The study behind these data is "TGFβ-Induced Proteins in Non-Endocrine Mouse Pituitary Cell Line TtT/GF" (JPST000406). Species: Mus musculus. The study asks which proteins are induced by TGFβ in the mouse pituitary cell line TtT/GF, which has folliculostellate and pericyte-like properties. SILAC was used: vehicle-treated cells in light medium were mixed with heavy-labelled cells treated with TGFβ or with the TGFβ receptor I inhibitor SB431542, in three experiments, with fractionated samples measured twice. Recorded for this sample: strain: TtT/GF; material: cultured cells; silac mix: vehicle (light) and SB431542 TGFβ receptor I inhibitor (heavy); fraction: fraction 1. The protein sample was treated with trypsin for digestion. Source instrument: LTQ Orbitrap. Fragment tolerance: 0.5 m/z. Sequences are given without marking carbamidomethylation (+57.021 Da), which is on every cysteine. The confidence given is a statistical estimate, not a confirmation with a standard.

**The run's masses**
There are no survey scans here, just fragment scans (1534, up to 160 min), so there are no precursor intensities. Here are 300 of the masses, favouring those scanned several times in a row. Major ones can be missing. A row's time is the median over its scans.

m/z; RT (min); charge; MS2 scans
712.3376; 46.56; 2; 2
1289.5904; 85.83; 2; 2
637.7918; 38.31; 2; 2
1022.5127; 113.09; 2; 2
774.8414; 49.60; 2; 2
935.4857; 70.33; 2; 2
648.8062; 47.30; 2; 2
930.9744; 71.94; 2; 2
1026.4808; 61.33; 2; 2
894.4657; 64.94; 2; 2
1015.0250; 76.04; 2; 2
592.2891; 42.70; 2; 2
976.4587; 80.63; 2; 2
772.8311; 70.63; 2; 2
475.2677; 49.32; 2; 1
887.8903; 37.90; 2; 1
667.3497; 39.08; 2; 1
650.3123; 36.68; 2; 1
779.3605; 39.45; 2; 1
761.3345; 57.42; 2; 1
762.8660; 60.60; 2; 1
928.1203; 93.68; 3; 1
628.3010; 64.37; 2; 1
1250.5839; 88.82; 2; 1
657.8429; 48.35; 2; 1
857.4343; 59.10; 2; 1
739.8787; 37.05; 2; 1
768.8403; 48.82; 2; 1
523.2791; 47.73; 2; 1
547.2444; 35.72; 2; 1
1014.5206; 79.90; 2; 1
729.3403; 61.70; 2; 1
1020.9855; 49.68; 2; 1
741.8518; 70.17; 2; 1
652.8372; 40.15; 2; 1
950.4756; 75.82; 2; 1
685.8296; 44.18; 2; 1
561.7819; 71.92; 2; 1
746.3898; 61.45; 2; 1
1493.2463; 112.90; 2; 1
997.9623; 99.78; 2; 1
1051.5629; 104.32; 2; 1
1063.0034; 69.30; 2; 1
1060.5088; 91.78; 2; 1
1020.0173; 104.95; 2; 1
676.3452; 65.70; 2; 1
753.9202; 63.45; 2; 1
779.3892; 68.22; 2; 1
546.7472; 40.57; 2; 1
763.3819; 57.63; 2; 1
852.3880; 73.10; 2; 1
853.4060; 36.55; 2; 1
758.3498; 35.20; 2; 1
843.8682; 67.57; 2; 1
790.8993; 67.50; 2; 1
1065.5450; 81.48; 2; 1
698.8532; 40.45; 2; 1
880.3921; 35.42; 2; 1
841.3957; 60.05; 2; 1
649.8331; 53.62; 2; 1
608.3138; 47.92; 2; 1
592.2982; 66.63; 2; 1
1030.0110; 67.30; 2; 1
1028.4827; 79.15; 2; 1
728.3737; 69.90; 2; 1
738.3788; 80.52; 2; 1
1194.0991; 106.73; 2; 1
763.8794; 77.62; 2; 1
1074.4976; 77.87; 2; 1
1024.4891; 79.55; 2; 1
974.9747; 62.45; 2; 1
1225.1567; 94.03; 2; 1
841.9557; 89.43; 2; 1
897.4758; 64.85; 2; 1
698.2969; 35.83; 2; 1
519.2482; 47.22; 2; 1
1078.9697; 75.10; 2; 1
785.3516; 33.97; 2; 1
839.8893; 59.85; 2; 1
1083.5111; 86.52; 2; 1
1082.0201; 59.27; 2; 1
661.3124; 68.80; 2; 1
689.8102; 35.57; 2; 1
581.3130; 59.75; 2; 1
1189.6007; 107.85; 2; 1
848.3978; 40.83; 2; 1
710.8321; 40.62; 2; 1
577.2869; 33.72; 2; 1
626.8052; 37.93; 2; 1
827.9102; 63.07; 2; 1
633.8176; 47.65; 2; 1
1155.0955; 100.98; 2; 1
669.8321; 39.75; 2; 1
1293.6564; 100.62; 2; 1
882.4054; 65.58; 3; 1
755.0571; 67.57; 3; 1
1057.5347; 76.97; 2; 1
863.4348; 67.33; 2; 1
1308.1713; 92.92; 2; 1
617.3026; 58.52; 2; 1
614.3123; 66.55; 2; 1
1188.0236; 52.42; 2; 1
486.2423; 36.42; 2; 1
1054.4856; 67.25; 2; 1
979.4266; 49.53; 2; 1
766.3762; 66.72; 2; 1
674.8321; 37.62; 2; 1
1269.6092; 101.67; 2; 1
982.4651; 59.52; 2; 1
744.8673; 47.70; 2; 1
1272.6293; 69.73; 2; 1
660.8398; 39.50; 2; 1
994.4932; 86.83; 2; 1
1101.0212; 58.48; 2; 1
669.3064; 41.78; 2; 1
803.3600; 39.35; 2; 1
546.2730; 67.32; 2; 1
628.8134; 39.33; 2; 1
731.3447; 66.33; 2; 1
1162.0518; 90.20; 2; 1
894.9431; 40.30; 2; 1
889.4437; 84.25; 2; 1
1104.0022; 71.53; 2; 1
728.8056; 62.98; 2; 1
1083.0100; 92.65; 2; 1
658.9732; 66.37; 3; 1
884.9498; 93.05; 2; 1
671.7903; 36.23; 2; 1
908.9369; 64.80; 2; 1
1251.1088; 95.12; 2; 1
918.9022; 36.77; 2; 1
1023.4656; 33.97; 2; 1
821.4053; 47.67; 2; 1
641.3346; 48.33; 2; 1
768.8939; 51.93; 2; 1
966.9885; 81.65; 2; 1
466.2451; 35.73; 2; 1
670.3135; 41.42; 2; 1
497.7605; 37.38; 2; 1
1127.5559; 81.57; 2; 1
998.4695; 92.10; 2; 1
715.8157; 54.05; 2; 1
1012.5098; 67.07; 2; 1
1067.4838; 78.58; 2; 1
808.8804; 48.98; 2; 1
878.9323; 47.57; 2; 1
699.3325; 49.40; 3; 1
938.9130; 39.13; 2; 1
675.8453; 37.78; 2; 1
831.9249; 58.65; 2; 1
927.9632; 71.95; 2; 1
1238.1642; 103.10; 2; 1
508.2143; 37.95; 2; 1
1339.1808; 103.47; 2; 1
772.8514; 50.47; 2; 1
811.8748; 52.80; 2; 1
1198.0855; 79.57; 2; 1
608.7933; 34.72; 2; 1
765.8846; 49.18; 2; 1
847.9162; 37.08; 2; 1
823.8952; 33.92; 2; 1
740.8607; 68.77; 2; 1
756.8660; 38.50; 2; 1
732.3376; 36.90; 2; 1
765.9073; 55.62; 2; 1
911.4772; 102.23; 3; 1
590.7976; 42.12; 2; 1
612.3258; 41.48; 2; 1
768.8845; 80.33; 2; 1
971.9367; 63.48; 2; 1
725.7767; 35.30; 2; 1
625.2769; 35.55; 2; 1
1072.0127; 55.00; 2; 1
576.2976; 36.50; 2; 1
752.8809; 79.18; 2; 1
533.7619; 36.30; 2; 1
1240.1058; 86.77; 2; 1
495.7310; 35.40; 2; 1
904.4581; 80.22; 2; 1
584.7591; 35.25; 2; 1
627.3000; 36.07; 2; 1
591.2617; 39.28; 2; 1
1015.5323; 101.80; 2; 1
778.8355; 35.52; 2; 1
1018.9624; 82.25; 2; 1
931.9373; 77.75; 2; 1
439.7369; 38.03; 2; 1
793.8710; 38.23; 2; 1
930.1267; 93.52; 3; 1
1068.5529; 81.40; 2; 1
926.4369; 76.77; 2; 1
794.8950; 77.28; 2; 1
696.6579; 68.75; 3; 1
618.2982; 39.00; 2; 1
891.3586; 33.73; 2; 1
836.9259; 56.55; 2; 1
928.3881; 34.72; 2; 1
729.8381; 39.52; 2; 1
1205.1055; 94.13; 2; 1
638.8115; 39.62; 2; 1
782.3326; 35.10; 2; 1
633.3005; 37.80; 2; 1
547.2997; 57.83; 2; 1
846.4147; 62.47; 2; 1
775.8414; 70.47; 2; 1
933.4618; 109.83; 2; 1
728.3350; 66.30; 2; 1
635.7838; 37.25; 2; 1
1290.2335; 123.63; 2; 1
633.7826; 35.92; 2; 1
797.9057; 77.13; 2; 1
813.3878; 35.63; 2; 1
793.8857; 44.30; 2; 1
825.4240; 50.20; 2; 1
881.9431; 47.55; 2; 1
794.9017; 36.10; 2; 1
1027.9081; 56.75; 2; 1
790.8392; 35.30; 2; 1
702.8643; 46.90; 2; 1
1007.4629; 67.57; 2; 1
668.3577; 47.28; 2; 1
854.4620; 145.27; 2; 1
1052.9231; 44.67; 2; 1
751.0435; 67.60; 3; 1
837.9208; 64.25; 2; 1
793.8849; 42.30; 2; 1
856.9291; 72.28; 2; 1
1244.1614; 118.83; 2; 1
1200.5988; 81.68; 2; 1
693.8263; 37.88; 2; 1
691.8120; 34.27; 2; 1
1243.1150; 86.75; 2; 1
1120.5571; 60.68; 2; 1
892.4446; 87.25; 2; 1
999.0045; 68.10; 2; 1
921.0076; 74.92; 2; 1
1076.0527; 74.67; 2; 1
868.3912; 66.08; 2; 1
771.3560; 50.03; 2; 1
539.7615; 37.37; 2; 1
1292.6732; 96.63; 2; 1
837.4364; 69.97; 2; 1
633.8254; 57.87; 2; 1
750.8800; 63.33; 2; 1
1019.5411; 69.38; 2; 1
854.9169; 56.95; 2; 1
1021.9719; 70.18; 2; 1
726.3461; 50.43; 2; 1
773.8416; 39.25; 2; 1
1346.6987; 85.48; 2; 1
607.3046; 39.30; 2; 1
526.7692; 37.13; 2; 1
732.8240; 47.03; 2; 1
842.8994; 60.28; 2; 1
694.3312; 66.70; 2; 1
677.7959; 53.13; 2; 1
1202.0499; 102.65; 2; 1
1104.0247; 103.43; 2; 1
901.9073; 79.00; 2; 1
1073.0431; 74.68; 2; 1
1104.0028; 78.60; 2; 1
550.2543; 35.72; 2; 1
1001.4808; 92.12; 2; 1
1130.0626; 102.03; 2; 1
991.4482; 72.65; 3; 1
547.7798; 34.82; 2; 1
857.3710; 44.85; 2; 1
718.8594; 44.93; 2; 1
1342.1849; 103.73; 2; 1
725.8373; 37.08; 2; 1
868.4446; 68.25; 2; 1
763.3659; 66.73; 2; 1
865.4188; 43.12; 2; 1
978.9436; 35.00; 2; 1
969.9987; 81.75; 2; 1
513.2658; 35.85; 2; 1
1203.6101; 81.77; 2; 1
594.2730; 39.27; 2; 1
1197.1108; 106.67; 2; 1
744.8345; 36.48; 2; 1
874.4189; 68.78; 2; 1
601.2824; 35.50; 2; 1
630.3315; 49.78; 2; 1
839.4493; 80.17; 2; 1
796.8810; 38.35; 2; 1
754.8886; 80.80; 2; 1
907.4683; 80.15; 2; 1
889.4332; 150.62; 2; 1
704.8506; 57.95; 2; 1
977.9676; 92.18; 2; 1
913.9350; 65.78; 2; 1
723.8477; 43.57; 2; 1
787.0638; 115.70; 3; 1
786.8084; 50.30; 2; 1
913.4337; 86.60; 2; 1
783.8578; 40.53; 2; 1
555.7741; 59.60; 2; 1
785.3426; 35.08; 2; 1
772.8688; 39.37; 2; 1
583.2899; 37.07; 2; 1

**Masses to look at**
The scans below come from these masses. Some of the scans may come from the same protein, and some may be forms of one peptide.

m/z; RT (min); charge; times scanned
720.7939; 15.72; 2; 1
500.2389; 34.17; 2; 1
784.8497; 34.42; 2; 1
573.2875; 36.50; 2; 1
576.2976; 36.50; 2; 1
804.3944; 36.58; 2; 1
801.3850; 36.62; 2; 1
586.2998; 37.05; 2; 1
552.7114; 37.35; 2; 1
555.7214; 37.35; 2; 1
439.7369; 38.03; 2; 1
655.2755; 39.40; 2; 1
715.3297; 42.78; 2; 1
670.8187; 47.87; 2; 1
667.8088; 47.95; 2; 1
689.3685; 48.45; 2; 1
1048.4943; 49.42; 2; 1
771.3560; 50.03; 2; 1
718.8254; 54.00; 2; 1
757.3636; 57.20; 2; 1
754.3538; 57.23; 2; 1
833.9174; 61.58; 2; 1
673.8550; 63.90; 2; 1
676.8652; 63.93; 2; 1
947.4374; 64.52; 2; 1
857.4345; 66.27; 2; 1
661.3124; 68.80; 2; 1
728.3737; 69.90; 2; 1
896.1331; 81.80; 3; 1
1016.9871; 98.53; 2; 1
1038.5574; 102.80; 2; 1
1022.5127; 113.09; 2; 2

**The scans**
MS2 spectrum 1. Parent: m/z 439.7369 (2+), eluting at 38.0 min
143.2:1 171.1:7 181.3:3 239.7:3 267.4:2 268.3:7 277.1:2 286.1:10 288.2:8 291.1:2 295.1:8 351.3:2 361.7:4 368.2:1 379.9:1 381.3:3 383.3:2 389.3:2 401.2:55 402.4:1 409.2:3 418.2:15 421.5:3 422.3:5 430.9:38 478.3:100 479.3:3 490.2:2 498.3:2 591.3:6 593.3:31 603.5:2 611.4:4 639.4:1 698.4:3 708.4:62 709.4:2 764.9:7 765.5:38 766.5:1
Fragment annotation:
| m/z | ion |
|---|---|
| 381.3 | y_3 +LSR(+6.02) |
| 478.3 | y_4 +P |
| 239.7 | y_4^2+ |
| 593.3 | y_5 +D |
| 708.4 | y_6 +D |
| 765.5 | y_7 +G |
| 171.1 | b_2 +LG |
| 286.1 | b_3 +D |
| 401.2 | b_4 +D |
| 498.3 | b_5 +P |
| 611.4 | b_6 +L |
| 698.4 | b_7 +S |
| 288.2 | y_5-18^2+ |
| 143.2 | a_2 |
| 430.9 | p-18^2+ |
| 402.4 | b_4 13C |
| 479.3 | y_4 13C |
| 709.4 | y_6 13C |
| 766.5 | y_7 13C |
Call: LGDDPLSR(+6.02)
Conf.: 99%
Could also be: n/a
From: Eukaryotic translation initiation factor 3 subunit A (Eif3a, P23116)

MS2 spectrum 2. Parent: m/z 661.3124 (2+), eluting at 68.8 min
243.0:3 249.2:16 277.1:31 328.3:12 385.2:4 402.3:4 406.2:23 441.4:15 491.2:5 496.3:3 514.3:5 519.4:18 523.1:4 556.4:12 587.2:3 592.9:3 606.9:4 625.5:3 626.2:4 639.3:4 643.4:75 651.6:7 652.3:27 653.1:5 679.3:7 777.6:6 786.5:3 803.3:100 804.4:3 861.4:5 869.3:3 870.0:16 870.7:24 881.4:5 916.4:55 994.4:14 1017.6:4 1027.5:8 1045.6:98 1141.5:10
Fragment annotation:
| m/z | ion |
|---|---|
| 328.3 | y_2 +FR(+6.02) |
| 441.4 | y_3 +L |
| 556.4 | y_4 +D |
| 643.4 | y_5 +S |
| 803.3 | y_6 +C |
| 402.3 | y_6^2+ |
| 916.4 | y_7 +L |
| 1045.6 | y_8 +E |
| 277.1 | b_2 +FE |
| 406.2 | b_3 +E |
| 519.4 | b_4 +L |
| 679.3 | b_5 +C |
| 881.4 | b_7 +SD |
| 994.4 | b_8 +L |
| 1141.5 | b_9 +F |
| 625.5 | y_5-18 |
| 626.2 | y_5-17 |
| 1027.5 | y_8-18 |
| 249.2 | a_2 |
| 491.2 | a_4 |
| 652.3 | p-18^2+ |
| 804.4 | y_6 13C |
Call: FEELCSDLFR(+6.02)
Conf.: 99%
Could also be: n/a
From: Heat shock 70 kDa protein 1A (Hspa1a, Q61696) (or a close relative)

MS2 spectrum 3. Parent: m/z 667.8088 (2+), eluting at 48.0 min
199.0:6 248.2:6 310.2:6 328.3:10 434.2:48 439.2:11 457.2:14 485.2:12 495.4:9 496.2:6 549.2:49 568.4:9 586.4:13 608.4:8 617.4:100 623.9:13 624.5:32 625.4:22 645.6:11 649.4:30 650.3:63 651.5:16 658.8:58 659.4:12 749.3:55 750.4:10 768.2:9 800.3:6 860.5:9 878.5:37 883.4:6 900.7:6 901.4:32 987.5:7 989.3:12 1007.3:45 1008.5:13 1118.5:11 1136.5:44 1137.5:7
Fragment annotation:
| m/z | ion |
|---|---|
| 248.2 | y_2 +TK |
| 434.2 | y_3 +W |
| 549.2 | y_4 +D |
| 749.3 | y_6 +SI |
| 878.5 | y_7 +E |
| 1007.3 | y_8 +E |
| 1136.5 | y_9 +E |
| 617.4 | y_10^2+ +P |
| 199.0 | b_2 +TP |
| 328.3 | b_3 +E |
| 457.2 | b_4 +E |
| 901.4 | b_8 |
| 860.5 | y_7-18 |
| 495.4 | y_8-18^2+ |
| 1118.5 | y_9-18 |
| 608.4 | y_10-18^2+ |
| 310.2 | b_3-18 |
| 439.2 | b_4-18 |
| 883.4 | b_8-18 |
| 658.8 | p-18^2+ |
| 750.4 | y_6 13C |
| 1008.5 | y_8 13C |
| 1137.5 | y_9 13C |
Call: TPEEESIDWTK
Conf.: 99%
Could also be: n/a
From: Vesicular integral-membrane protein VIP36 (Lman2, Q9DBH5)

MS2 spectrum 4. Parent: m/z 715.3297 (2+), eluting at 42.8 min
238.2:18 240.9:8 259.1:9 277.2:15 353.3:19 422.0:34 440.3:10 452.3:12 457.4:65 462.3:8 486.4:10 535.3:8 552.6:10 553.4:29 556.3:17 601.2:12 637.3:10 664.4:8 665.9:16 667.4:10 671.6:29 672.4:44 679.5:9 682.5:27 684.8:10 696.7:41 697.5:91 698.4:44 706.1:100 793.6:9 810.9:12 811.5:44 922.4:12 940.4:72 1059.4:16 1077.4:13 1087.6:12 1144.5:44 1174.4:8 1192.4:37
Fragment annotation:
| m/z | ion |
|---|---|
| 238.2 | y_2 +GR(+6.02) |
| 353.3 | y_3 +D |
| 452.3 | y_4 +V |
| 553.4 | y_5 +T |
| 682.5 | y_6 +E |
| 811.5 | y_7 +E |
| 940.4 | y_8 +E |
| 1087.6 | y_9 +F |
| 1144.5 | y_10 +G |
| 637.3 | y_11^2+ +E |
| 665.9 | y_12^2+ +G |
| 1077.4 | b_10 |
| 1192.4 | b_11 +D |
| 664.4 | y_6-18 |
| 793.6 | y_7-18 |
| 922.4 | y_8-18 |
| 601.2 | b_6-18 |
| 462.3 | a_5 |
| 706.1 | p-18^2+ |
Call: VGEGFEEETVDGR(+6.02)
Conf.: 99%
Could also be: n/a
From: Cellular retinoic acid-binding protein 1 (Crabp1, P62965)

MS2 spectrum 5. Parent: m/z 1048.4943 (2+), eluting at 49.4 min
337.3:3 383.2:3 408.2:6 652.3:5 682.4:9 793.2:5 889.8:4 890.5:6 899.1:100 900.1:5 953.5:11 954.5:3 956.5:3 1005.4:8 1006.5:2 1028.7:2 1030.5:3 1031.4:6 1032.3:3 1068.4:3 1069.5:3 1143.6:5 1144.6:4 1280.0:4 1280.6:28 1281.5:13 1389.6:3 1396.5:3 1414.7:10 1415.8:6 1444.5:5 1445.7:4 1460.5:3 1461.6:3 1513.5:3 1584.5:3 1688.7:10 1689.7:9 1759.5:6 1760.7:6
Fragment annotation:
| m/z | ion |
|---|---|
| 337.3 | y_3 +PSK(+6.02) |
| 408.2 | y_4 +A |
| 652.3 | y_6 +ED |
| 953.5 | y_8 +WD |
| 1068.4 | y_9 +D |
| 1280.6 | y_11 +PD |
| 1414.7 | y_12 +K(+6.02) |
| 899.1 | y_16^2+ |
| 956.5 | y_17^2+ +D |
| 682.4 | b_7 |
| 1028.7 | b_10 +K(+6.02)PD |
| 1143.6 | b_11 +D |
| 1688.7 | b_15 |
| 954.5 | y_8 13C |
| 1069.5 | y_9 13C |
| 1144.6 | b_11 13C |
| 1281.5 | y_11 13C |
| 1415.8 | y_12 13C |
| 1689.7 | b_15 13C |
Call: IADPDAVK(+6.02)PDDWDEDAPSK(+6.02)
Conf.: 99%
Could also be: n/a
From: Calnexin (Canx, P35564)

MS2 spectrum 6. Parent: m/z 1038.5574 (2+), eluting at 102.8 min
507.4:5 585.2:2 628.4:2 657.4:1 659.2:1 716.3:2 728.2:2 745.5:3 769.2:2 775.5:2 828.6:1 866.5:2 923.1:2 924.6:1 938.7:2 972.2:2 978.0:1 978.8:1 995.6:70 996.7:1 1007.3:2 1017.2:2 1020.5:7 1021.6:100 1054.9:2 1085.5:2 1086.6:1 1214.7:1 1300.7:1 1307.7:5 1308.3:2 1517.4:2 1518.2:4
Fragment annotation:
| m/z | ion |
|---|---|
| 866.5 | b_8 |
Call: AEDDQPLPGVLLSLSGGVFR(+6.02)
Conf.: 65%
Could also be: anything else (35%)
From: BOS complex subunit NOMO1 (Nomo1, Q6GQT9), if the peptide is right

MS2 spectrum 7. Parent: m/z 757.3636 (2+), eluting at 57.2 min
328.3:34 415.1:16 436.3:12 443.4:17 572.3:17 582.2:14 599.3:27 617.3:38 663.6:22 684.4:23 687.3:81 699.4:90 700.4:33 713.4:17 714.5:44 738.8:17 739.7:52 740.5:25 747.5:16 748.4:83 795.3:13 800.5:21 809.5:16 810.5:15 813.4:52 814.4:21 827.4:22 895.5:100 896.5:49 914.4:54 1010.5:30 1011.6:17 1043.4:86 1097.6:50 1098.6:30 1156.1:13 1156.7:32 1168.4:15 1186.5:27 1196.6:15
Fragment annotation:
| m/z | ion |
|---|---|
| 328.3 | y_2 +FR(+6.02) |
| 572.3 | y_4 +ED |
| 687.3 | y_5 +D |
| 800.5 | y_6 +I |
| 914.4 | y_7 +N |
| 1043.4 | y_8 +E |
| 1156.7 | y_9 +I |
| 714.5 | b_7 |
| 827.4 | b_8 +I |
| 1186.5 | b_11 +DED |
| 684.4 | y_11-18^2+ |
| 582.2 | b_6-18 |
| 809.5 | b_8-18 |
| 1168.4 | b_11-18 |
| 443.4 | y_3 or a_5 |
| 748.4 | p-18^2+ |
Call: AGTQIENIDEDFR(+6.02)
Conf.: 99%
Could also be: n/a
From: Alpha-actinin-4 (Actn4, P57780)

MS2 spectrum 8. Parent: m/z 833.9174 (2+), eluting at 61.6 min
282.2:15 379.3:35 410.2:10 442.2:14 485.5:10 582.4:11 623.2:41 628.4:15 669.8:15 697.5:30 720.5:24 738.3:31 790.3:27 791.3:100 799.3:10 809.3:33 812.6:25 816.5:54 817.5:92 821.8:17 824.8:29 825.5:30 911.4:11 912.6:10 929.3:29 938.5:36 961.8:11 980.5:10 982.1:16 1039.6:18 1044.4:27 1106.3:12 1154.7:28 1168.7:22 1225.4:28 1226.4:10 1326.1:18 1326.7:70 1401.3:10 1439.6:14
Fragment annotation:
| m/z | ion |
|---|---|
| 623.2 | y_5 |
| 738.3 | y_6 +D |
| 809.3 | y_7 +A |
| 938.5 | y_8 +E |
| 1168.7 | y_10 +ET |
| 1225.4 | y_11 +G |
| 1326.7 | y_12 +T |
| 1439.6 | y_13 +L |
| 720.5 | y_13^2+ |
| 442.2 | b_4 |
| 628.4 | b_6 +GE |
| 929.3 | b_9 +TEA |
| 1044.4 | b_10 +D |
| 1401.3 | b_13 +PEM |
| 379.3 | y_3-18 |
| 911.4 | b_9-18 |
| 824.8 | p-18^2+ |
| 1226.4 | y_11 13C |
Call: NLLTGETEADPEMIK(+6.02)
Conf.: 99%
Could also be: n/a
From: Putative lipid scramblase CLPTM1 (Clptm1, Q8VBZ3)

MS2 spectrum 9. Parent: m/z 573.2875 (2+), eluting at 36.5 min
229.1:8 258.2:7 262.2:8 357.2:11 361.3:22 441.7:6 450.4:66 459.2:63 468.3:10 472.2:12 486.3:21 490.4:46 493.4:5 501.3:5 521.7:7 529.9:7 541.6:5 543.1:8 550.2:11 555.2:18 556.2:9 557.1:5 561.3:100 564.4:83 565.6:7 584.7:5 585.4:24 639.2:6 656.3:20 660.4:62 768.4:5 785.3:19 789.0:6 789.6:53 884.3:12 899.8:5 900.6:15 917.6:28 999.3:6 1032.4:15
Fragment annotation:
| m/z | ion |
|---|---|
| 262.2 | y_2 +DK |
| 361.3 | y_3 +V |
| 490.4 | y_4 +E |
| 561.3 | y_5 +A |
| 660.4 | y_6 +V |
| 789.6 | y_7 +E |
| 917.6 | y_8 +Q |
| 459.2 | y_8^2+ |
| 1032.4 | y_9 +D |
| 229.1 | b_2 +LD |
| 357.2 | b_3 +Q |
| 486.3 | b_4 +E |
| 585.4 | b_5 +V |
| 656.3 | b_6 +A |
| 785.3 | b_7 +E |
| 472.2 | y_4-18 |
| 900.6 | y_8-17 |
| 450.4 | y_8-18^2+ |
| 468.3 | b_4-18 |
| 639.2 | b_6-17 |
| 768.4 | b_7-17 |
| 564.4 | p-18^2+ |
Call: LDQEVAEVDK
Conf.: 99%
Could also be: n/a
From: Tumor susceptibility gene 101 protein (Tsg101, Q61187)

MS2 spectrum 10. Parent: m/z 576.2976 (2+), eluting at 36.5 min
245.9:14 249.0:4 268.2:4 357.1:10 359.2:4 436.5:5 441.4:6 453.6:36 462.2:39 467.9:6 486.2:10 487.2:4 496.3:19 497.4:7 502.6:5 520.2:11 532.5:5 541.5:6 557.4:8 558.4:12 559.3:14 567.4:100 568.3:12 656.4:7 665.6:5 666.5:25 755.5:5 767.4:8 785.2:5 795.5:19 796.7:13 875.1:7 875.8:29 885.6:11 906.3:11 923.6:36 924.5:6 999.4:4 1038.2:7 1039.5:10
Against scan 9, the neutral mass is about 6.02 Da heavier. Recurring here: that scan's b_3, b_4 and b_6. Moved by the same mass: that scan's y_2 to 268.2, y_4 to 496.3, y_6 to 666.5, y_7 to 795.5, y_8 to 923.6.
Fragment annotation:
| m/z | ion |
|---|---|
| 268.2 | y_2 +DK(+6.02) |
| 496.3 | y_4 +EV |
| 666.5 | y_6 +VA |
| 795.5 | y_7 +E |
| 923.6 | y_8 +Q |
| 462.2 | y_8^2+ |
| 520.2 | y_9^2+ +D |
| 357.1 | b_3 +LDQ |
| 486.2 | b_4 +E |
| 656.4 | b_6 +VA |
| 999.4 | b_9 +EVD |
| 767.4 | b_7-18 |
| 487.2 | b_4 13C |
| 497.4 | y_4 13C |
| 924.5 | y_8 13C |
Call: LDQEVAEVDK(+6.02)
Conf.: 99%
Could also be: n/a
From: Tumor susceptibility gene 101 protein (Tsg101, Q61187)

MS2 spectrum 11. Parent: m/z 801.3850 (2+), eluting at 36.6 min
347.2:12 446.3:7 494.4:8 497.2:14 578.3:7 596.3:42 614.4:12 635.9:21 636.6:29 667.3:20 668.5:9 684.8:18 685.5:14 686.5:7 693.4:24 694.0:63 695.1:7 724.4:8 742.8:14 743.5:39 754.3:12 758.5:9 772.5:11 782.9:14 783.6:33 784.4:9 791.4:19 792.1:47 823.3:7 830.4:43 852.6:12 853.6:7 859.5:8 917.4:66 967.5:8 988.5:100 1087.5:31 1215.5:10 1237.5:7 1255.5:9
Fragment annotation:
| m/z | ion |
|---|---|
| 347.2 | y_3 +AEK |
| 446.3 | y_4 +V |
| 743.5 | y_7 +PAE |
| 830.4 | y_8 +S |
| 917.4 | y_9 +S |
| 988.5 | y_10 +A |
| 1087.5 | y_11 +V |
| 1215.5 | y_12 +Q |
| 614.4 | b_6 |
| 772.5 | b_8 +AS |
| 859.5 | b_9 +S |
| 1255.5 | b_13 |
| 497.2 | b_5-18 |
| 596.3 | b_6-18 |
| 667.3 | b_7-18 |
| 754.3 | b_8-18 |
| 1237.5 | b_13-18 |
| 792.1 | p-18^2+ |
Call: EAGEQVASSPAEVAEK
Conf.: 99%
Could also be: n/a
From: 3-hydroxyisobutyrate dehydrogenase, mitochondrial (Hibadh, Q99L13)

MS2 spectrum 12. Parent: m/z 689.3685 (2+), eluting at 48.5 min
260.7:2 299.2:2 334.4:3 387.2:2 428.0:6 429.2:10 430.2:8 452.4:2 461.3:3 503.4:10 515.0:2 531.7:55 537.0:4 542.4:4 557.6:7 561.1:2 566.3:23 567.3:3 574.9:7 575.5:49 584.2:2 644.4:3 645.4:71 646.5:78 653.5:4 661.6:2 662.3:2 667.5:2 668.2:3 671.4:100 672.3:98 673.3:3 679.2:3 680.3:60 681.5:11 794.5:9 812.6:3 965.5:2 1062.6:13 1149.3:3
Fragment annotation:
| m/z | ion |
|---|---|
| 681.5 | y_6 |
| 794.5 | y_7 +L |
| 965.5 | y_9 +GN |
| 1062.6 | y_10 +P |
| 531.7 | y_10^2+ |
| 575.5 | y_11^2+ +S |
| 584.2 | b_6 |
| 299.2 | b_3-17 |
| 566.3 | y_5 or b_6-18 |
| 680.3 | p-18^2+ |
Call: LDSPGNLDTLQAK(+6.02)
Conf.: 99%
Could also be: n/a
From: Paired mesoderm homeobox protein 1 (Prrx1, P63013)

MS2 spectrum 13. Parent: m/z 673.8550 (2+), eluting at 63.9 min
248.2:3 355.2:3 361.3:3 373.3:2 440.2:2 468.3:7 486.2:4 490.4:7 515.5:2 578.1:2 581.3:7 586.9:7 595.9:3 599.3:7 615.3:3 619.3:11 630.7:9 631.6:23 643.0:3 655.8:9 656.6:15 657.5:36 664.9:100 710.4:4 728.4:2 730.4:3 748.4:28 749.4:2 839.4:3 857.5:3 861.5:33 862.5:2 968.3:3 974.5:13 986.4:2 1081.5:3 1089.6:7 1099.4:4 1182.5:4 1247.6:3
Fragment annotation:
| m/z | ion |
|---|---|
| 248.2 | y_2 +TK |
| 361.3 | y_3 +I |
| 619.3 | y_5 +EE |
| 748.4 | y_6 +E |
| 861.5 | y_7 +L |
| 974.5 | y_8 +L |
| 1089.6 | y_9 +D |
| 595.9 | y_10^2+ +T |
| 1247.6 | y_11 +G |
| 486.2 | b_5 |
| 599.3 | b_6 +L |
| 728.4 | b_7 +E |
| 857.5 | b_8 +E |
| 986.4 | b_9 +E |
| 730.4 | y_6-18 |
| 615.3 | y_11-18^2+ |
| 355.2 | b_4-18 |
| 468.3 | b_5-18 |
| 581.3 | b_6-18 |
| 710.4 | b_7-18 |
| 839.4 | b_8-18 |
| 1081.5 | b_10-18 |
| 1182.5 | b_11-18 |
| 664.9 | p-18^2+ |
| 749.4 | y_6 13C |
| 862.5 | y_7 13C |
Call: VGTDLLEEEITK
Conf.: 99%
Could also be: n/a
From: Elongation factor 1-delta (Eef1d, P57776)

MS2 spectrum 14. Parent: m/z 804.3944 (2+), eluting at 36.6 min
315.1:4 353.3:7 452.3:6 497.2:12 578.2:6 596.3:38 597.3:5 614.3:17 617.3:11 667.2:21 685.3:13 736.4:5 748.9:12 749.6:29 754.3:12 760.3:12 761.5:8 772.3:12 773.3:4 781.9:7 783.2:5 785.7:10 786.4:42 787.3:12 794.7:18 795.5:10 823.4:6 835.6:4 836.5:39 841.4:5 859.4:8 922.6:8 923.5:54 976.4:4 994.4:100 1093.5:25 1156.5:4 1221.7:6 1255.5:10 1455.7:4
Compared with scan 11, the neutral mass is about 6.02 Da heavier. The peaks in common include scan 11's b_6, b_8, b_9 and b_13. Shifted by that mass: that scan's y_3 to 353.3, y_4 to 452.3, y_7 to 749.6, y_8 to 836.5, y_9 to 923.5.
Fragment annotation:
| m/z | ion |
|---|---|
| 353.3 | y_3 +AEK(+6.02) |
| 452.3 | y_4 +V |
| 749.6 | y_7 +PAE |
| 836.5 | y_8 +S |
| 923.5 | y_9 +S |
| 994.4 | y_10 +A |
| 1093.5 | y_11 +V |
| 1221.7 | y_12 +Q |
| 614.3 | b_6 |
| 685.3 | b_7 +A |
| 772.3 | b_8 +S |
| 859.4 | b_9 +S |
| 1156.5 | b_12 +PAE |
| 1255.5 | b_13 +V |
| 1455.7 | b_15 +AE |
| 976.4 | y_10-18 |
| 497.2 | b_5-18 |
| 596.3 | b_6-18 |
| 667.2 | b_7-18 |
| 754.3 | b_8-18 |
| 841.4 | b_9-18 |
| 795.5 | p-18^2+ |
| 773.3 | b_8 13C |
Call: EAGEQVASSPAEVAEK(+6.02)
Conf.: 99%
Could also be: n/a
From: 3-hydroxyisobutyrate dehydrogenase, mitochondrial (Hibadh, Q99L13)

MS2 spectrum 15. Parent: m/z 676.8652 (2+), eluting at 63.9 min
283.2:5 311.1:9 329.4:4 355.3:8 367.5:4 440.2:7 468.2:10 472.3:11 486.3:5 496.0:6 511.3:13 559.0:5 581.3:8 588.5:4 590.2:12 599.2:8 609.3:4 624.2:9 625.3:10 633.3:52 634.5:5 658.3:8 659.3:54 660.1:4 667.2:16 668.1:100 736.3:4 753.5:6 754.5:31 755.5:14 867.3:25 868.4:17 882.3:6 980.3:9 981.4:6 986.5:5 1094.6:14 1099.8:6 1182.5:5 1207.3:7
Against scan 13, this peptide measures about 6.02 Da heavier. Recurring here: scan 13's b_5, b_6 and b_9. Shifted by that mass: that scan's y_5 to 625.3, y_6 to 754.5, y_7 to 867.3, y_8 to 980.3.
Fragment annotation:
| m/z | ion |
|---|---|
| 625.3 | y_5 |
| 754.5 | y_6 +E |
| 867.3 | y_7 +L |
| 980.3 | y_8 +L |
| 486.3 | b_5 |
| 599.2 | b_6 +L |
| 986.5 | b_9 +EEE |
| 736.3 | y_6-18 |
| 468.2 | b_5-18 |
| 581.3 | b_6-18 |
| 1182.5 | b_11-18 |
| 668.1 | p-18^2+ |
| 755.5 | y_6 13C |
| 868.4 | y_7 13C |
| 981.4 | y_8 13C |
Call: VGTDLLEEEITK(+6.02)
Conf.: 99%
Could also be: n/a
From: Elongation factor 1-delta (Eef1d, P57776)

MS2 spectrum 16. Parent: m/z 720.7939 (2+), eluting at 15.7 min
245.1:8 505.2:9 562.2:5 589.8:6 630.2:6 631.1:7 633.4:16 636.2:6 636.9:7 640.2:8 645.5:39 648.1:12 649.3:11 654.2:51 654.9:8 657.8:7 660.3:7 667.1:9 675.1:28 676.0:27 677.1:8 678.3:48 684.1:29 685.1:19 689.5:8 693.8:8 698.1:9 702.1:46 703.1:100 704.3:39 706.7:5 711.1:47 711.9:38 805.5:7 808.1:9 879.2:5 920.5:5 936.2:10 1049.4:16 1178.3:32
Fragment annotation:
| m/z | ion |
|---|---|
| 636.2 | y_5 |
| 808.1 | y_7 +GD |
| 879.2 | y_8 +A |
| 936.2 | y_9 +G |
| 505.2 | b_6 |
| 562.2 | b_7 +G |
| 633.4 | b_8 +A |
| 805.5 | b_10 +GD |
| 920.5 | b_11 +D |
| 1049.4 | b_12 +E |
| 1178.3 | b_13 +E |
| 589.8 | b_13^2+ |
| 654.2 | b_14^2+ +E |
| 245.1 | y_2-18 |
Call: K(+6.02)GQGGAGAGDDEEED
Conf.: 98%
Could also be: n/a
From: Small ribosomal subunit protein uS4 (Rps9, Q6ZWN5)

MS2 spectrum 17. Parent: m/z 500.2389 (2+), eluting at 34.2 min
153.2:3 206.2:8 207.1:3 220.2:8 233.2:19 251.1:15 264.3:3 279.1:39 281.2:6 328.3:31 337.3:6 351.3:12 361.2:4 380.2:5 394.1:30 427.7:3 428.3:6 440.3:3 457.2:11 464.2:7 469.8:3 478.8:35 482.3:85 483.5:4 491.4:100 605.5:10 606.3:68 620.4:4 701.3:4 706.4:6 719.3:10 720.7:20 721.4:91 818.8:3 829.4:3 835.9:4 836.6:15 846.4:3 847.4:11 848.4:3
Fragment annotation:
| m/z | ion |
|---|---|
| 153.2 | y_1 +K(+6.02) |
| 281.2 | y_2 +Q |
| 380.2 | y_3 +V |
| 606.3 | y_5 +PE |
| 721.4 | y_6 +D |
| 361.2 | y_6^2+ |
| 836.6 | y_7 +D |
| 279.1 | b_2 +YD |
| 394.1 | b_3 +D |
| 620.4 | b_5 +PE |
| 719.3 | b_6 +V |
| 847.4 | b_7 +Q |
| 264.3 | y_2-17 |
| 701.3 | b_6-18 |
| 829.4 | b_7-18 |
| 251.1 | a_2 |
| 491.4 | p-18^2+ |
| 848.4 | b_7 13C |
Call: YDDPEVQK(+6.02)
Conf.: 99%
Could also be: n/a
From: Stress-70 protein, mitochondrial (Hspa9, P38647)

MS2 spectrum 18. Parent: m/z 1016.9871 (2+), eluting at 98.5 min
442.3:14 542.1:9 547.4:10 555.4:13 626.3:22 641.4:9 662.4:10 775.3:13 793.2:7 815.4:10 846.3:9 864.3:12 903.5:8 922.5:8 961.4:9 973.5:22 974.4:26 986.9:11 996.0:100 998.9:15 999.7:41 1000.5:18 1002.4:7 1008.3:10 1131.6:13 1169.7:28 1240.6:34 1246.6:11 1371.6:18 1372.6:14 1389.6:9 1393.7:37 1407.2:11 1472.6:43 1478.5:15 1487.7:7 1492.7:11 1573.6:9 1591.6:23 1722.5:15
Fragment annotation:
| m/z | ion |
|---|---|
| 442.3 | y_4 |
| 555.4 | y_5 +L |
| 626.3 | y_6 +A |
| 1169.7 | y_11 |
| 1240.6 | y_12 +A |
| 1371.6 | y_13 +M |
| 1472.6 | y_14 +T |
| 662.4 | b_6 |
| 793.2 | b_7 +M |
| 864.3 | b_8 +A |
| 1478.5 | b_14 |
| 1591.6 | b_15 +L |
| 1722.5 | b_16 +M |
| 775.3 | b_7-18 |
| 846.3 | b_8-18 |
| 961.4 | b_9-18 |
| 1389.6 | b_13-18 |
| 1573.6 | b_15-18 |
| 1372.6 | y_13 13C |
Call: ADCTITMADSDLLALMTGK(+6.02)
Conf.: 90%
Could also be: n/a
From: Sterol carrier protein 2 (Scp2, P32020)

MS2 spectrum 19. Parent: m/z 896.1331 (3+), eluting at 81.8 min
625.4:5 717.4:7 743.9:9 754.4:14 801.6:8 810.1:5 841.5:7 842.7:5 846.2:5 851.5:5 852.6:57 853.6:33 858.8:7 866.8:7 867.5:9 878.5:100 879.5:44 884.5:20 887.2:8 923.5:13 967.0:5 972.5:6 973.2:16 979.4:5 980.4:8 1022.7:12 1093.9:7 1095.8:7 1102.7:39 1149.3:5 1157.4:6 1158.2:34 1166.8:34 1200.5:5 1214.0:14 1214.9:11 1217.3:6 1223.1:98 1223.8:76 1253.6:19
Compared with scan 15, the neutral mass is about 1333.66 Da heavier. The peaks in common include scan 15's y_6, y_7 and y_8.
Fragment annotation:
| m/z | ion |
|---|---|
| 754.4 | y_6 |
| 867.5 | y_7 +L |
| 980.4 | y_8 +L |
| 1095.8 | y_9 +D |
| 1253.6 | y_11 +GT |
| 743.9 | y_13^2+ +K(+6.02)V |
| 801.6 | y_14^2+ +D |
| 923.5 | y_16^2+ +ED |
| 973.2 | y_17^2+ +V |
| 1102.7 | y_19^2+ +CV |
| 1166.8 | y_20^2+ +Q |
| 1223.1 | y_21^2+ +I |
| 841.5 | b_7 |
| 1200.5 | b_10 +EDD |
| 717.4 | b_12^2+ +K(+6.02)V |
| 967.0 | b_17^2+ |
| 1217.3 | b_21^2+ |
| 1022.7 | y_18^2+ or b_18-18^2+ |
Call: LQIQCVVEDDK(+6.02)VGTDLLEEEITK(+6.02)
Conf.: 99%
Could also be: n/a
From: Elongation factor 1-delta (Eef1d, P57776)

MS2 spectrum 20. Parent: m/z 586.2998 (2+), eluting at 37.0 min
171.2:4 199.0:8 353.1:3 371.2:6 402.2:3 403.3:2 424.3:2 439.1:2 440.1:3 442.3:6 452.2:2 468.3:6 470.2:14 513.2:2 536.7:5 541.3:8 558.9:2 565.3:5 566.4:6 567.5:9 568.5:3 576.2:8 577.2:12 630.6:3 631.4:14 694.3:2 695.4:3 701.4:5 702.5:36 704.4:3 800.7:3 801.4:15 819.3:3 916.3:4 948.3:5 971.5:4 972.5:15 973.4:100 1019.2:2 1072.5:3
Fragment annotation:
| m/z | ion |
|---|---|
| 468.3 | y_4 |
| 631.4 | y_5 +Y |
| 702.5 | y_6 +A |
| 801.4 | y_7 +V |
| 916.3 | y_8 +D |
| 973.4 | y_9 +G |
| 1072.5 | y_10 +V |
| 536.7 | y_10^2+ |
| 199.0 | b_2 +VV |
| 371.2 | b_4 +GD |
| 470.2 | b_5 +V |
| 541.3 | b_6 +A |
| 704.4 | b_7 +Y |
| 819.3 | b_8 +D |
| 948.3 | b_9 +E |
| 452.2 | b_5-18 |
| 171.2 | a_2 |
| 442.3 | a_5 |
| 577.2 | p-18^2+ |
Call: VVGDVAYDEAK(+6.02)
Conf.: 99%
Could also be: n/a
From: C-1-tetrahydrofolate synthase, cytoplasmic (Mthfd1, Q922D8)

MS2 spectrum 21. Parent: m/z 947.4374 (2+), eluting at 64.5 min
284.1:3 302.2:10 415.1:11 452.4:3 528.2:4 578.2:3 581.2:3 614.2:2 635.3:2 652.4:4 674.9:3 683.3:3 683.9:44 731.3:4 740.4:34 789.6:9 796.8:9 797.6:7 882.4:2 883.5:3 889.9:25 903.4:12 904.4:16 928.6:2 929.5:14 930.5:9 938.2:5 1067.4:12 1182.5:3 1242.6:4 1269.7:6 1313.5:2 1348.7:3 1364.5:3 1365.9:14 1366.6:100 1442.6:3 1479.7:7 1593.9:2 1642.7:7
Fragment annotation:
| m/z | ion |
|---|---|
| 452.4 | y_4 |
| 581.2 | y_5 +E |
| 652.4 | y_6 +A |
| 789.6 | y_7 +H |
| 904.4 | y_8 +D |
| 1067.4 | y_9 +Y |
| 1182.5 | y_10 +D |
| 1366.6 | y_12 +PS |
| 683.9 | y_12^2+ |
| 1479.7 | y_13 +L |
| 740.4 | y_13^2+ |
| 796.8 | y_14^2+ +I |
| 889.9 | y_15^2+ +W |
| 302.2 | b_2 +DW |
| 415.1 | b_3 +I |
| 528.2 | b_4 +L |
| 1242.6 | b_10 |
| 1313.5 | b_11 +A |
| 1442.6 | b_12 +E |
| 1642.7 | b_14 +AE |
| 1348.7 | y_12-18 |
| 674.9 | y_12-18^2+ |
| 284.1 | b_2-18 |
Call: DWILPSDYDHAEAEAR(+6.02)
Conf.: 99%
Could also be: n/a
From: Calumenin (Calu, O35887)

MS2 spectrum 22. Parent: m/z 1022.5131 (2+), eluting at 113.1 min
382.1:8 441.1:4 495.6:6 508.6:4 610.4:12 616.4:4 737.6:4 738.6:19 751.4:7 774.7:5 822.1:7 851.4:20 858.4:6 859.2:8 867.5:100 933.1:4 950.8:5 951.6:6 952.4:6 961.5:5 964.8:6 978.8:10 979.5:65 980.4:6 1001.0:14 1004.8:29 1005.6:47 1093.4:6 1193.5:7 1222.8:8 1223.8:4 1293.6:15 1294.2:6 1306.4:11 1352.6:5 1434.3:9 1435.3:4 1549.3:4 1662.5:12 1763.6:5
Fragment annotation:
| m/z | ion |
|---|---|
| 382.1 | y_3 +TQK(+6.02) |
| 610.4 | y_5 +DI |
| 738.6 | y_6 +Q |
| 851.4 | y_7 +I |
| 964.8 | y_8 +L |
| 1093.4 | y_9 +E |
| 1222.8 | y_10 +E |
| 1293.6 | y_11 +A |
| 867.5 | y_15^2+ |
| 751.4 | b_6 |
| 822.1 | b_7 +A |
| 951.6 | b_8 +E |
| 1193.5 | b_10 +EL |
| 1306.4 | b_11 +I |
| 1662.5 | b_14 +QDI |
| 1763.6 | b_15 +T |
| 858.4 | y_15-18^2+ |
| 1223.8 | y_10 13C |
Call: FYPEDVAEELIQDITQK(+6.02)
Conf.: 99%
Could also be: n/a
From: Ezrin (Ezr, P26040)

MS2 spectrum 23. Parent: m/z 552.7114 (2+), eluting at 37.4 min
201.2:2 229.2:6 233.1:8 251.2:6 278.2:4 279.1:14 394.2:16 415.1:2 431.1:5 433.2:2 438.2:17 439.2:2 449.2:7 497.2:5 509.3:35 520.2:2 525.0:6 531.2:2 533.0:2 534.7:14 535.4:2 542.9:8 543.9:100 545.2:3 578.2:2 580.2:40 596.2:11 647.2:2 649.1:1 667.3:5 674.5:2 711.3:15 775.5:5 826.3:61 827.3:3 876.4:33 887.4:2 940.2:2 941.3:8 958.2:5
Fragment annotation:
| m/z | ion |
|---|---|
| 278.2 | y_2 +MK |
| 438.2 | y_3 +C |
| 509.3 | y_4 +A |
| 580.2 | y_5 +A |
| 711.3 | y_6 +M |
| 826.3 | y_7 +D |
| 279.1 | b_2 +YD |
| 394.2 | b_3 +D |
| 596.2 | b_5 +MA |
| 667.3 | b_6 +A |
| 827.3 | b_7 +C |
| 958.2 | b_8 +M |
| 578.2 | b_5-18 |
| 940.2 | b_8-18 |
| 251.2 | a_2 |
| 497.2 | a_4 |
| 543.9 | p-18^2+ |
| 439.2 | y_3 13C |
Call: YDDMAACMK
Conf.: 99%
Could also be: n/a
From: 14-3-3 protein zeta/delta (Ywhaz, P63101)

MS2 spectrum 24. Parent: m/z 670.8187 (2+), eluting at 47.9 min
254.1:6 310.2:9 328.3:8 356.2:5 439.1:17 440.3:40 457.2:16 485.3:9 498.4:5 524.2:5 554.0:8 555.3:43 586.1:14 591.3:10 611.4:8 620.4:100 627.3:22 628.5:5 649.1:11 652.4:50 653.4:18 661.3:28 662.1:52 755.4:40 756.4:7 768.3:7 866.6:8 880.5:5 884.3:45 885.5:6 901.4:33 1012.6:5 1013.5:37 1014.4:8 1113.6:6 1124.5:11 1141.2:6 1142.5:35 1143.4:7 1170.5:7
Against scan 3, the neutral mass is about 6.02 Da heavier. The peaks in common include that scan's b_3, b_4 and b_8. Moved by the same mass: that scan's y_2 to 254.1, y_3 to 440.3, y_4 to 555.3, y_6 to 755.4, y_7 to 884.3.
Fragment annotation:
| m/z | ion |
|---|---|
| 254.1 | y_2 +TK(+6.02) |
| 440.3 | y_3 +W |
| 555.3 | y_4 +D |
| 755.4 | y_6 +SI |
| 884.3 | y_7 +E |
| 1013.5 | y_8 +E |
| 1142.5 | y_9 +E |
| 620.4 | y_10^2+ +P |
| 328.3 | b_3 +TPE |
| 457.2 | b_4 +E |
| 901.4 | b_8 |
| 498.4 | y_8-18^2+ |
| 1124.5 | y_9-18 |
| 611.4 | y_10-18^2+ |
| 310.2 | b_3-18 |
| 439.1 | b_4-18 |
| 768.3 | b_7-18 |
| 1170.5 | b_10-18 |
| 662.1 | p-18^2+ |
| 756.4 | y_6 13C |
| 885.5 | y_7 13C |
| 1014.4 | y_8 13C |
| 1143.4 | y_9 13C |
Call: TPEEESIDWTK(+6.02)
Conf.: 99%
Could also be: n/a
From: Vesicular integral-membrane protein VIP36 (Lman2, Q9DBH5)

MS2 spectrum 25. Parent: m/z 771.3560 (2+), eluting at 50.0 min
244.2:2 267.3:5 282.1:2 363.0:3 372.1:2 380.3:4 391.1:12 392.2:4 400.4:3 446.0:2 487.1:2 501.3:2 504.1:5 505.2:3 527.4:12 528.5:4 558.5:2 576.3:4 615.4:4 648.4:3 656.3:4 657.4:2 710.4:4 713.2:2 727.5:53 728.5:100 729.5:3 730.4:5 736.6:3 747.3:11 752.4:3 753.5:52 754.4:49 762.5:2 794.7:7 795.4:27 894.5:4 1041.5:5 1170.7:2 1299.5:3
Fragment annotation:
| m/z | ion |
|---|---|
| 795.4 | y_7 |
| 894.5 | y_8 +V |
| 1041.5 | y_9 +F |
| 1170.7 | y_10 +E |
| 1299.5 | y_11 +E |
| 372.1 | b_3 +NQE |
| 501.3 | b_4 +E |
| 648.4 | b_5 +F |
| 747.3 | b_6 +V |
| 730.4 | b_6-17 |
Call: NQEEFVPDSDDIK(+6.02)
Conf.: 90%
Could also be: n/a
From: Inverted formin-2 (Inf2, Q0GNC1)

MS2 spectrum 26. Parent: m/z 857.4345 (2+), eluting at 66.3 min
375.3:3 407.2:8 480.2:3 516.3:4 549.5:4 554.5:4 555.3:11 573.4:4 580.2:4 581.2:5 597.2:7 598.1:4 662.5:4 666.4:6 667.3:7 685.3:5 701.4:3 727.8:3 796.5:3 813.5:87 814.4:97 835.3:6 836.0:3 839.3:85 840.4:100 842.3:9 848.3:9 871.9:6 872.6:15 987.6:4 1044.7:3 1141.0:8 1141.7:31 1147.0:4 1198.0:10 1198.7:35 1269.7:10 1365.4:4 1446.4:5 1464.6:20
Fragment annotation:
| m/z | ion |
|---|---|
| 549.5 | y_5 |
| 662.5 | y_6 +L |
| 872.6 | y_8 +PL |
| 987.6 | y_9 +D |
| 1044.7 | y_10 +G |
| 1141.7 | y_11 +P |
| 1198.7 | y_12 +G |
| 1269.7 | y_13 +A |
| 516.3 | b_5 |
| 573.4 | b_6 +G |
| 842.3 | b_9 +PGD |
| 1464.6 | b_15 |
| 555.3 | b_6-18 |
| 848.3 | p-18^2+ |
Call: EGEEAGPGDPLLEAVPK(+6.02)
Conf.: 99%
Could also be: n/a
From: Hsp90 co-chaperone Cdc37 (Cdc37, Q61081)

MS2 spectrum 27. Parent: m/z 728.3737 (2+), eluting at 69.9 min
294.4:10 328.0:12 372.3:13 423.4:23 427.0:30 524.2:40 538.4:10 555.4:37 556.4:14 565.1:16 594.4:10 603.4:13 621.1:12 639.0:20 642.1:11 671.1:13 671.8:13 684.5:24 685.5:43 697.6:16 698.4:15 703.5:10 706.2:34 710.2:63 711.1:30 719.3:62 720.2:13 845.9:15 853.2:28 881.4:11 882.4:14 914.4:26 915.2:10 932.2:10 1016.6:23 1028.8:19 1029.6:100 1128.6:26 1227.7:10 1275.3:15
Fragment annotation:
| m/z | ion |
|---|---|
| 294.4 | y_2 +LR(+6.02) |
| 423.4 | y_3 +E |
| 524.2 | y_4 +T |
| 914.4 | y_7 +ENF |
| 1029.6 | y_8 +D |
| 1128.6 | y_9 +V |
| 328.0 | b_3 +VDL |
| 427.0 | b_4 +V |
| 932.2 | b_8 |
| 1275.3 | b_11 +TEL |
| 671.1 | b_6 or y_5 |
| 719.3 | p-18^2+ |
Call: VDLVDENFTELR(+6.02)
Conf.: 99%
Could also be: n/a
From: Ubiquitin-conjugating enzyme E2 K (Ube2k, P61087)

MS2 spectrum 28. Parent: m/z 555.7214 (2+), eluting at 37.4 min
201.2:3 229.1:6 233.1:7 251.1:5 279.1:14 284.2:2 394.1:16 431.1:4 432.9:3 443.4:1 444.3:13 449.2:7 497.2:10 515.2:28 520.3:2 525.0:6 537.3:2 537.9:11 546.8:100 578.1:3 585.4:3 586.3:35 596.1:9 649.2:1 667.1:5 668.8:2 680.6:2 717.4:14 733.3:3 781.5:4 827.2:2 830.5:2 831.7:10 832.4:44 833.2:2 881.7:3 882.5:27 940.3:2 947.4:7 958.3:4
Against scan 23, the neutral mass is about 6.02 Da heavier. Shared peaks include that scan's b_2, b_3, b_5, b_6 and b_8. Shifted by that mass: scan 23's y_2 to 284.2, y_3 to 444.3, y_4 to 515.2, y_5 to 586.3, y_6 to 717.4.
Fragment annotation:
| m/z | ion |
|---|---|
| 284.2 | y_2 +MK(+6.02) |
| 444.3 | y_3 +C |
| 515.2 | y_4 +A |
| 586.3 | y_5 +A |
| 717.4 | y_6 +M |
| 832.4 | y_7 +D |
| 947.4 | y_8 +D |
| 279.1 | b_2 +YD |
| 394.1 | b_3 +D |
| 525.0 | b_4 +M |
| 596.1 | b_5 +A |
| 667.1 | b_6 +A |
| 958.3 | b_8 +CM |
| 649.2 | b_6-18 |
| 940.3 | b_8-18 |
| 251.1 | a_2 |
| 497.2 | a_4 or y_4-18 |
| 546.8 | p-18^2+ |
| 833.2 | y_7 13C |
Call: YDDMAACMK(+6.02)
Conf.: 99%
Could also be: n/a
From: 14-3-3 protein zeta/delta (Ywhaz, P63101)

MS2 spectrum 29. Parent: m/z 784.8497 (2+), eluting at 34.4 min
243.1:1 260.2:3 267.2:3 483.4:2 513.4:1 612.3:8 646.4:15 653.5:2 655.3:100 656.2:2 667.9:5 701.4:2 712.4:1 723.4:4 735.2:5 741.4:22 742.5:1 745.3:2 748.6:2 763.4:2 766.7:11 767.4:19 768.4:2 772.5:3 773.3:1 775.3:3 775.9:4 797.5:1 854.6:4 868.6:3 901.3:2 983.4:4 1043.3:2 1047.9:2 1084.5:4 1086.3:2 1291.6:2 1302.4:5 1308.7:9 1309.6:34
Fragment annotation:
| m/z | ion |
|---|---|
| 267.2 | y_2 +NK(+6.02) |
| 483.4 | y_4 +TD |
| 868.6 | y_8 |
| 983.4 | y_9 +D |
| 1084.5 | y_10 +T |
| 1309.6 | y_12 +PQ |
| 655.3 | y_12^2+ |
| 735.2 | y_13^2+ +C |
| 260.2 | b_2 +VC |
| 701.4 | b_6 |
| 772.5 | b_7 +A |
| 901.3 | b_8 +E |
| 1302.4 | b_12 |
| 1291.6 | y_12-18 |
| 646.4 | y_12-18^2+ |
| 775.9 | p-18^2+ |
Call: VCPQTDAENATDNK(+6.02)
Conf.: 99%
Could also be: n/a
From: Kinesin-like protein KIF21A (Kif21a, Q9QXL2)

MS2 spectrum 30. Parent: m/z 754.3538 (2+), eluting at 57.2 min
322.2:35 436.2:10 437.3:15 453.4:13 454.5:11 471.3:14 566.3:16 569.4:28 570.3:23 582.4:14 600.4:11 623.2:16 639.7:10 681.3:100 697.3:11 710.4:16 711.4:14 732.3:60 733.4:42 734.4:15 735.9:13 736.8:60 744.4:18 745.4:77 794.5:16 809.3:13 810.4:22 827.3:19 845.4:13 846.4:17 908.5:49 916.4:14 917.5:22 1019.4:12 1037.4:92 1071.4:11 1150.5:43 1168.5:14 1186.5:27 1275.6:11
Relative to scan 7, this peptide measures about 6.02 Da lighter. Recurring here: scan 7's b_8 and b_11. Moved by the same mass: that scan's y_2 to 322.2, y_4 to 566.3, y_5 to 681.3, y_6 to 794.5, y_7 to 908.5.
Fragment annotation:
| m/z | ion |
|---|---|
| 322.2 | y_2 +FR |
| 437.3 | y_3 +D |
| 566.3 | y_4 +E |
| 681.3 | y_5 +D |
| 794.5 | y_6 +I |
| 908.5 | y_7 +N |
| 1037.4 | y_8 +E |
| 1150.5 | y_9 +I |
| 471.3 | b_5 |
| 600.4 | b_6 +E |
| 827.3 | b_8 +NI |
| 1071.4 | b_10 +DE |
| 1186.5 | b_11 +D |
| 1019.4 | y_8-18 |
| 453.4 | b_5-18 |
| 582.4 | b_6-18 |
| 697.3 | b_7-17 |
| 809.3 | b_8-18 |
| 810.4 | b_8-17 |
| 1168.5 | b_11-18 |
| 745.4 | p-18^2+ |
Call: AGTQIENIDEDFR
Conf.: 99%
Could also be: n/a
From: Alpha-actinin-4 (Actn4, P57780)

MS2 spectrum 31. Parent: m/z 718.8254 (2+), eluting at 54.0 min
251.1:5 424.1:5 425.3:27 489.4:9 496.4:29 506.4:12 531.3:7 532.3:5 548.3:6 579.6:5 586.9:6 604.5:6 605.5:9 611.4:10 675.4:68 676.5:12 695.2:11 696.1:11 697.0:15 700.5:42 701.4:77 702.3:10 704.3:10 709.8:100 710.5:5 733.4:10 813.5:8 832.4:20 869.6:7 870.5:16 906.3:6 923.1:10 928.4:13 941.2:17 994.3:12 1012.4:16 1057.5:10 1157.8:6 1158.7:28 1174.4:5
Fragment annotation:
| m/z | ion |
|---|---|
| 425.3 | y_3 +PFR(+6.02) |
| 496.4 | y_4 +A |
| 611.4 | y_5 +D |
| 813.5 | y_7 +TT |
| 928.4 | y_8 +D |
| 1057.5 | y_9 +E |
| 1158.7 | y_10 +T |
| 941.2 | b_8 |
| 1012.4 | b_9 +A |
| 994.3 | b_9-18 |
| 251.1 | a_2 |
| 709.8 | p-18^2+ |
Call: FMTEDTTDAPFR(+6.02)
Conf.: 99%
Could also be: n/a
From: Leukocyte elastase inhibitor A (Serpinb1a, Q9D154)

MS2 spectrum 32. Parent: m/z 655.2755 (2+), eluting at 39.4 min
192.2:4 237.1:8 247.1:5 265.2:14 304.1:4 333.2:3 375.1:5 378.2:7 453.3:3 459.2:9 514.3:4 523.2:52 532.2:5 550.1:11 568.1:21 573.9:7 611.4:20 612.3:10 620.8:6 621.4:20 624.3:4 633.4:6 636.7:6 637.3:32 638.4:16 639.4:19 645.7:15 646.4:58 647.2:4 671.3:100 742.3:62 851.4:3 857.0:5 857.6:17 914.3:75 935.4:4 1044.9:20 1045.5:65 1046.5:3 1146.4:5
Fragment annotation:
| m/z | ion |
|---|---|
| 459.2 | y_3 +YDR(+6.02) |
| 671.3 | y_5 +PD |
| 742.3 | y_6 +A |
| 857.6 | y_7 +D |
| 914.3 | y_8 +G |
| 1045.5 | y_9 +M |
| 523.2 | y_9^2+ |
| 1146.4 | y_10 +T |
| 265.2 | b_2 +YT |
| 453.3 | b_4 +MG |
| 568.1 | b_5 +D |
| 639.4 | b_6 +A |
| 851.4 | b_8 +PD |
| 514.3 | y_9-18^2+ |
| 247.1 | b_2-18 |
| 378.2 | b_3-18 |
| 550.1 | b_5-18 |
| 237.1 | a_2 |
| 646.4 | p-18^2+ |
| 1046.5 | y_9 13C |
Call: YTMGDAPDYDR(+6.02)
Conf.: 99%
Could also be: n/a
From: Glutathione S-transferase Mu 4 (Gstm4, Q8R5I6) (or a close relative)

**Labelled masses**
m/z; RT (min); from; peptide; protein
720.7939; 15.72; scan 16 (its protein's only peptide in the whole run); K(+6.02)GQGGAGAGDDEEED; Rps9 (rests on one peptide)
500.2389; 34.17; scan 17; YDDPEVQK(+6.02); Hspa9
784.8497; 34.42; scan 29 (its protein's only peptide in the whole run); VCPQTDAENATDNK(+6.02); Kif21a (rests on one peptide)
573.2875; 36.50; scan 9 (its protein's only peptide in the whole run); LDQEVAEVDK; Tsg101 (rests on one peptide)
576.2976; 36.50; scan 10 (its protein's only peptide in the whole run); LDQEVAEVDK(+6.02); Tsg101 (rests on one peptide)
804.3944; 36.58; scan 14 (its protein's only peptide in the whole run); EAGEQVASSPAEVAEK(+6.02); Hibadh (rests on one peptide)
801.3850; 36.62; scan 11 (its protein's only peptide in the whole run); EAGEQVASSPAEVAEK; Hibadh (rests on one peptide)
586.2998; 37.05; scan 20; VVGDVAYDEAK(+6.02); Mthfd1
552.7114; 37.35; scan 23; YDDMAACMK; Ywhaz
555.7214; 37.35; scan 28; YDDMAACMK(+6.02); Ywhaz
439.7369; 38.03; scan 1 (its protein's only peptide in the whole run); LGDDPLSR(+6.02); Eif3a (rests on one peptide)
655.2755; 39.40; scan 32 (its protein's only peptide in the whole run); YTMGDAPDYDR(+6.02); Gstm4 (or a close relative) (rests on one peptide)
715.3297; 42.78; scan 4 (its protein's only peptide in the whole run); VGEGFEEETVDGR(+6.02); Crabp1 (rests on one peptide)
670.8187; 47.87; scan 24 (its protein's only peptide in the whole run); TPEEESIDWTK(+6.02); Lman2 (rests on one peptide)
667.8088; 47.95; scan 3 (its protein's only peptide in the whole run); TPEEESIDWTK; Lman2 (rests on one peptide)
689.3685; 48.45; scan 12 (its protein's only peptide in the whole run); LDSPGNLDTLQAK(+6.02); Prrx1 (rests on one peptide)
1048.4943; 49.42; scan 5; IADPDAVK(+6.02)PDDWDEDAPSK(+6.02); Canx
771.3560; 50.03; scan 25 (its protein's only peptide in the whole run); NQEEFVPDSDDIK(+6.02); Inf2 (rests on one peptide)
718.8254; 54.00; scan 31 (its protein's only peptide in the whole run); FMTEDTTDAPFR(+6.02); Serpinb1a (rests on one peptide)
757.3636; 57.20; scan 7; AGTQIENIDEDFR(+6.02); Actn4
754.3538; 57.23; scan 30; AGTQIENIDEDFR; Actn4
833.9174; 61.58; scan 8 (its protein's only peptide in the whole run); NLLTGETEADPEMIK(+6.02); Clptm1 (rests on one peptide)
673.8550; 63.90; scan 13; VGTDLLEEEITK; Eef1d
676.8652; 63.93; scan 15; VGTDLLEEEITK(+6.02); Eef1d
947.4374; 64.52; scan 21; DWILPSDYDHAEAEAR(+6.02); Calu
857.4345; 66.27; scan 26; EGEEAGPGDPLLEAVPK(+6.02); Cdc37
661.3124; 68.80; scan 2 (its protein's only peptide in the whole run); FEELCSDLFR(+6.02); Hspa1a (or a close relative) (rests on one peptide)
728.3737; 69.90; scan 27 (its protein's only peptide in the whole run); VDLVDENFTELR(+6.02); Ube2k (rests on one peptide)
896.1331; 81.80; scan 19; LQIQCVVEDDK(+6.02)VGTDLLEEEITK(+6.02); Eef1d
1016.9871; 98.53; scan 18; ADCTITMADSDLLALMTGK(+6.02); Scp2
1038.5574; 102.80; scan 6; AEDDQPLPGVLLSLSGGVFR(+6.02) (uncertain); Nomo1, if the peptide is right
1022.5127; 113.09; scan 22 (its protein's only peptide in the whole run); FYPEDVAEELIQDITQK(+6.02); Ezr (rests on one peptide)

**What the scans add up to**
- Scans 13, 15 and 19: 2 peptides of Elongation factor 1-delta (Eef1d, P57776). These scans cover residues 243-265 of its 281 residues.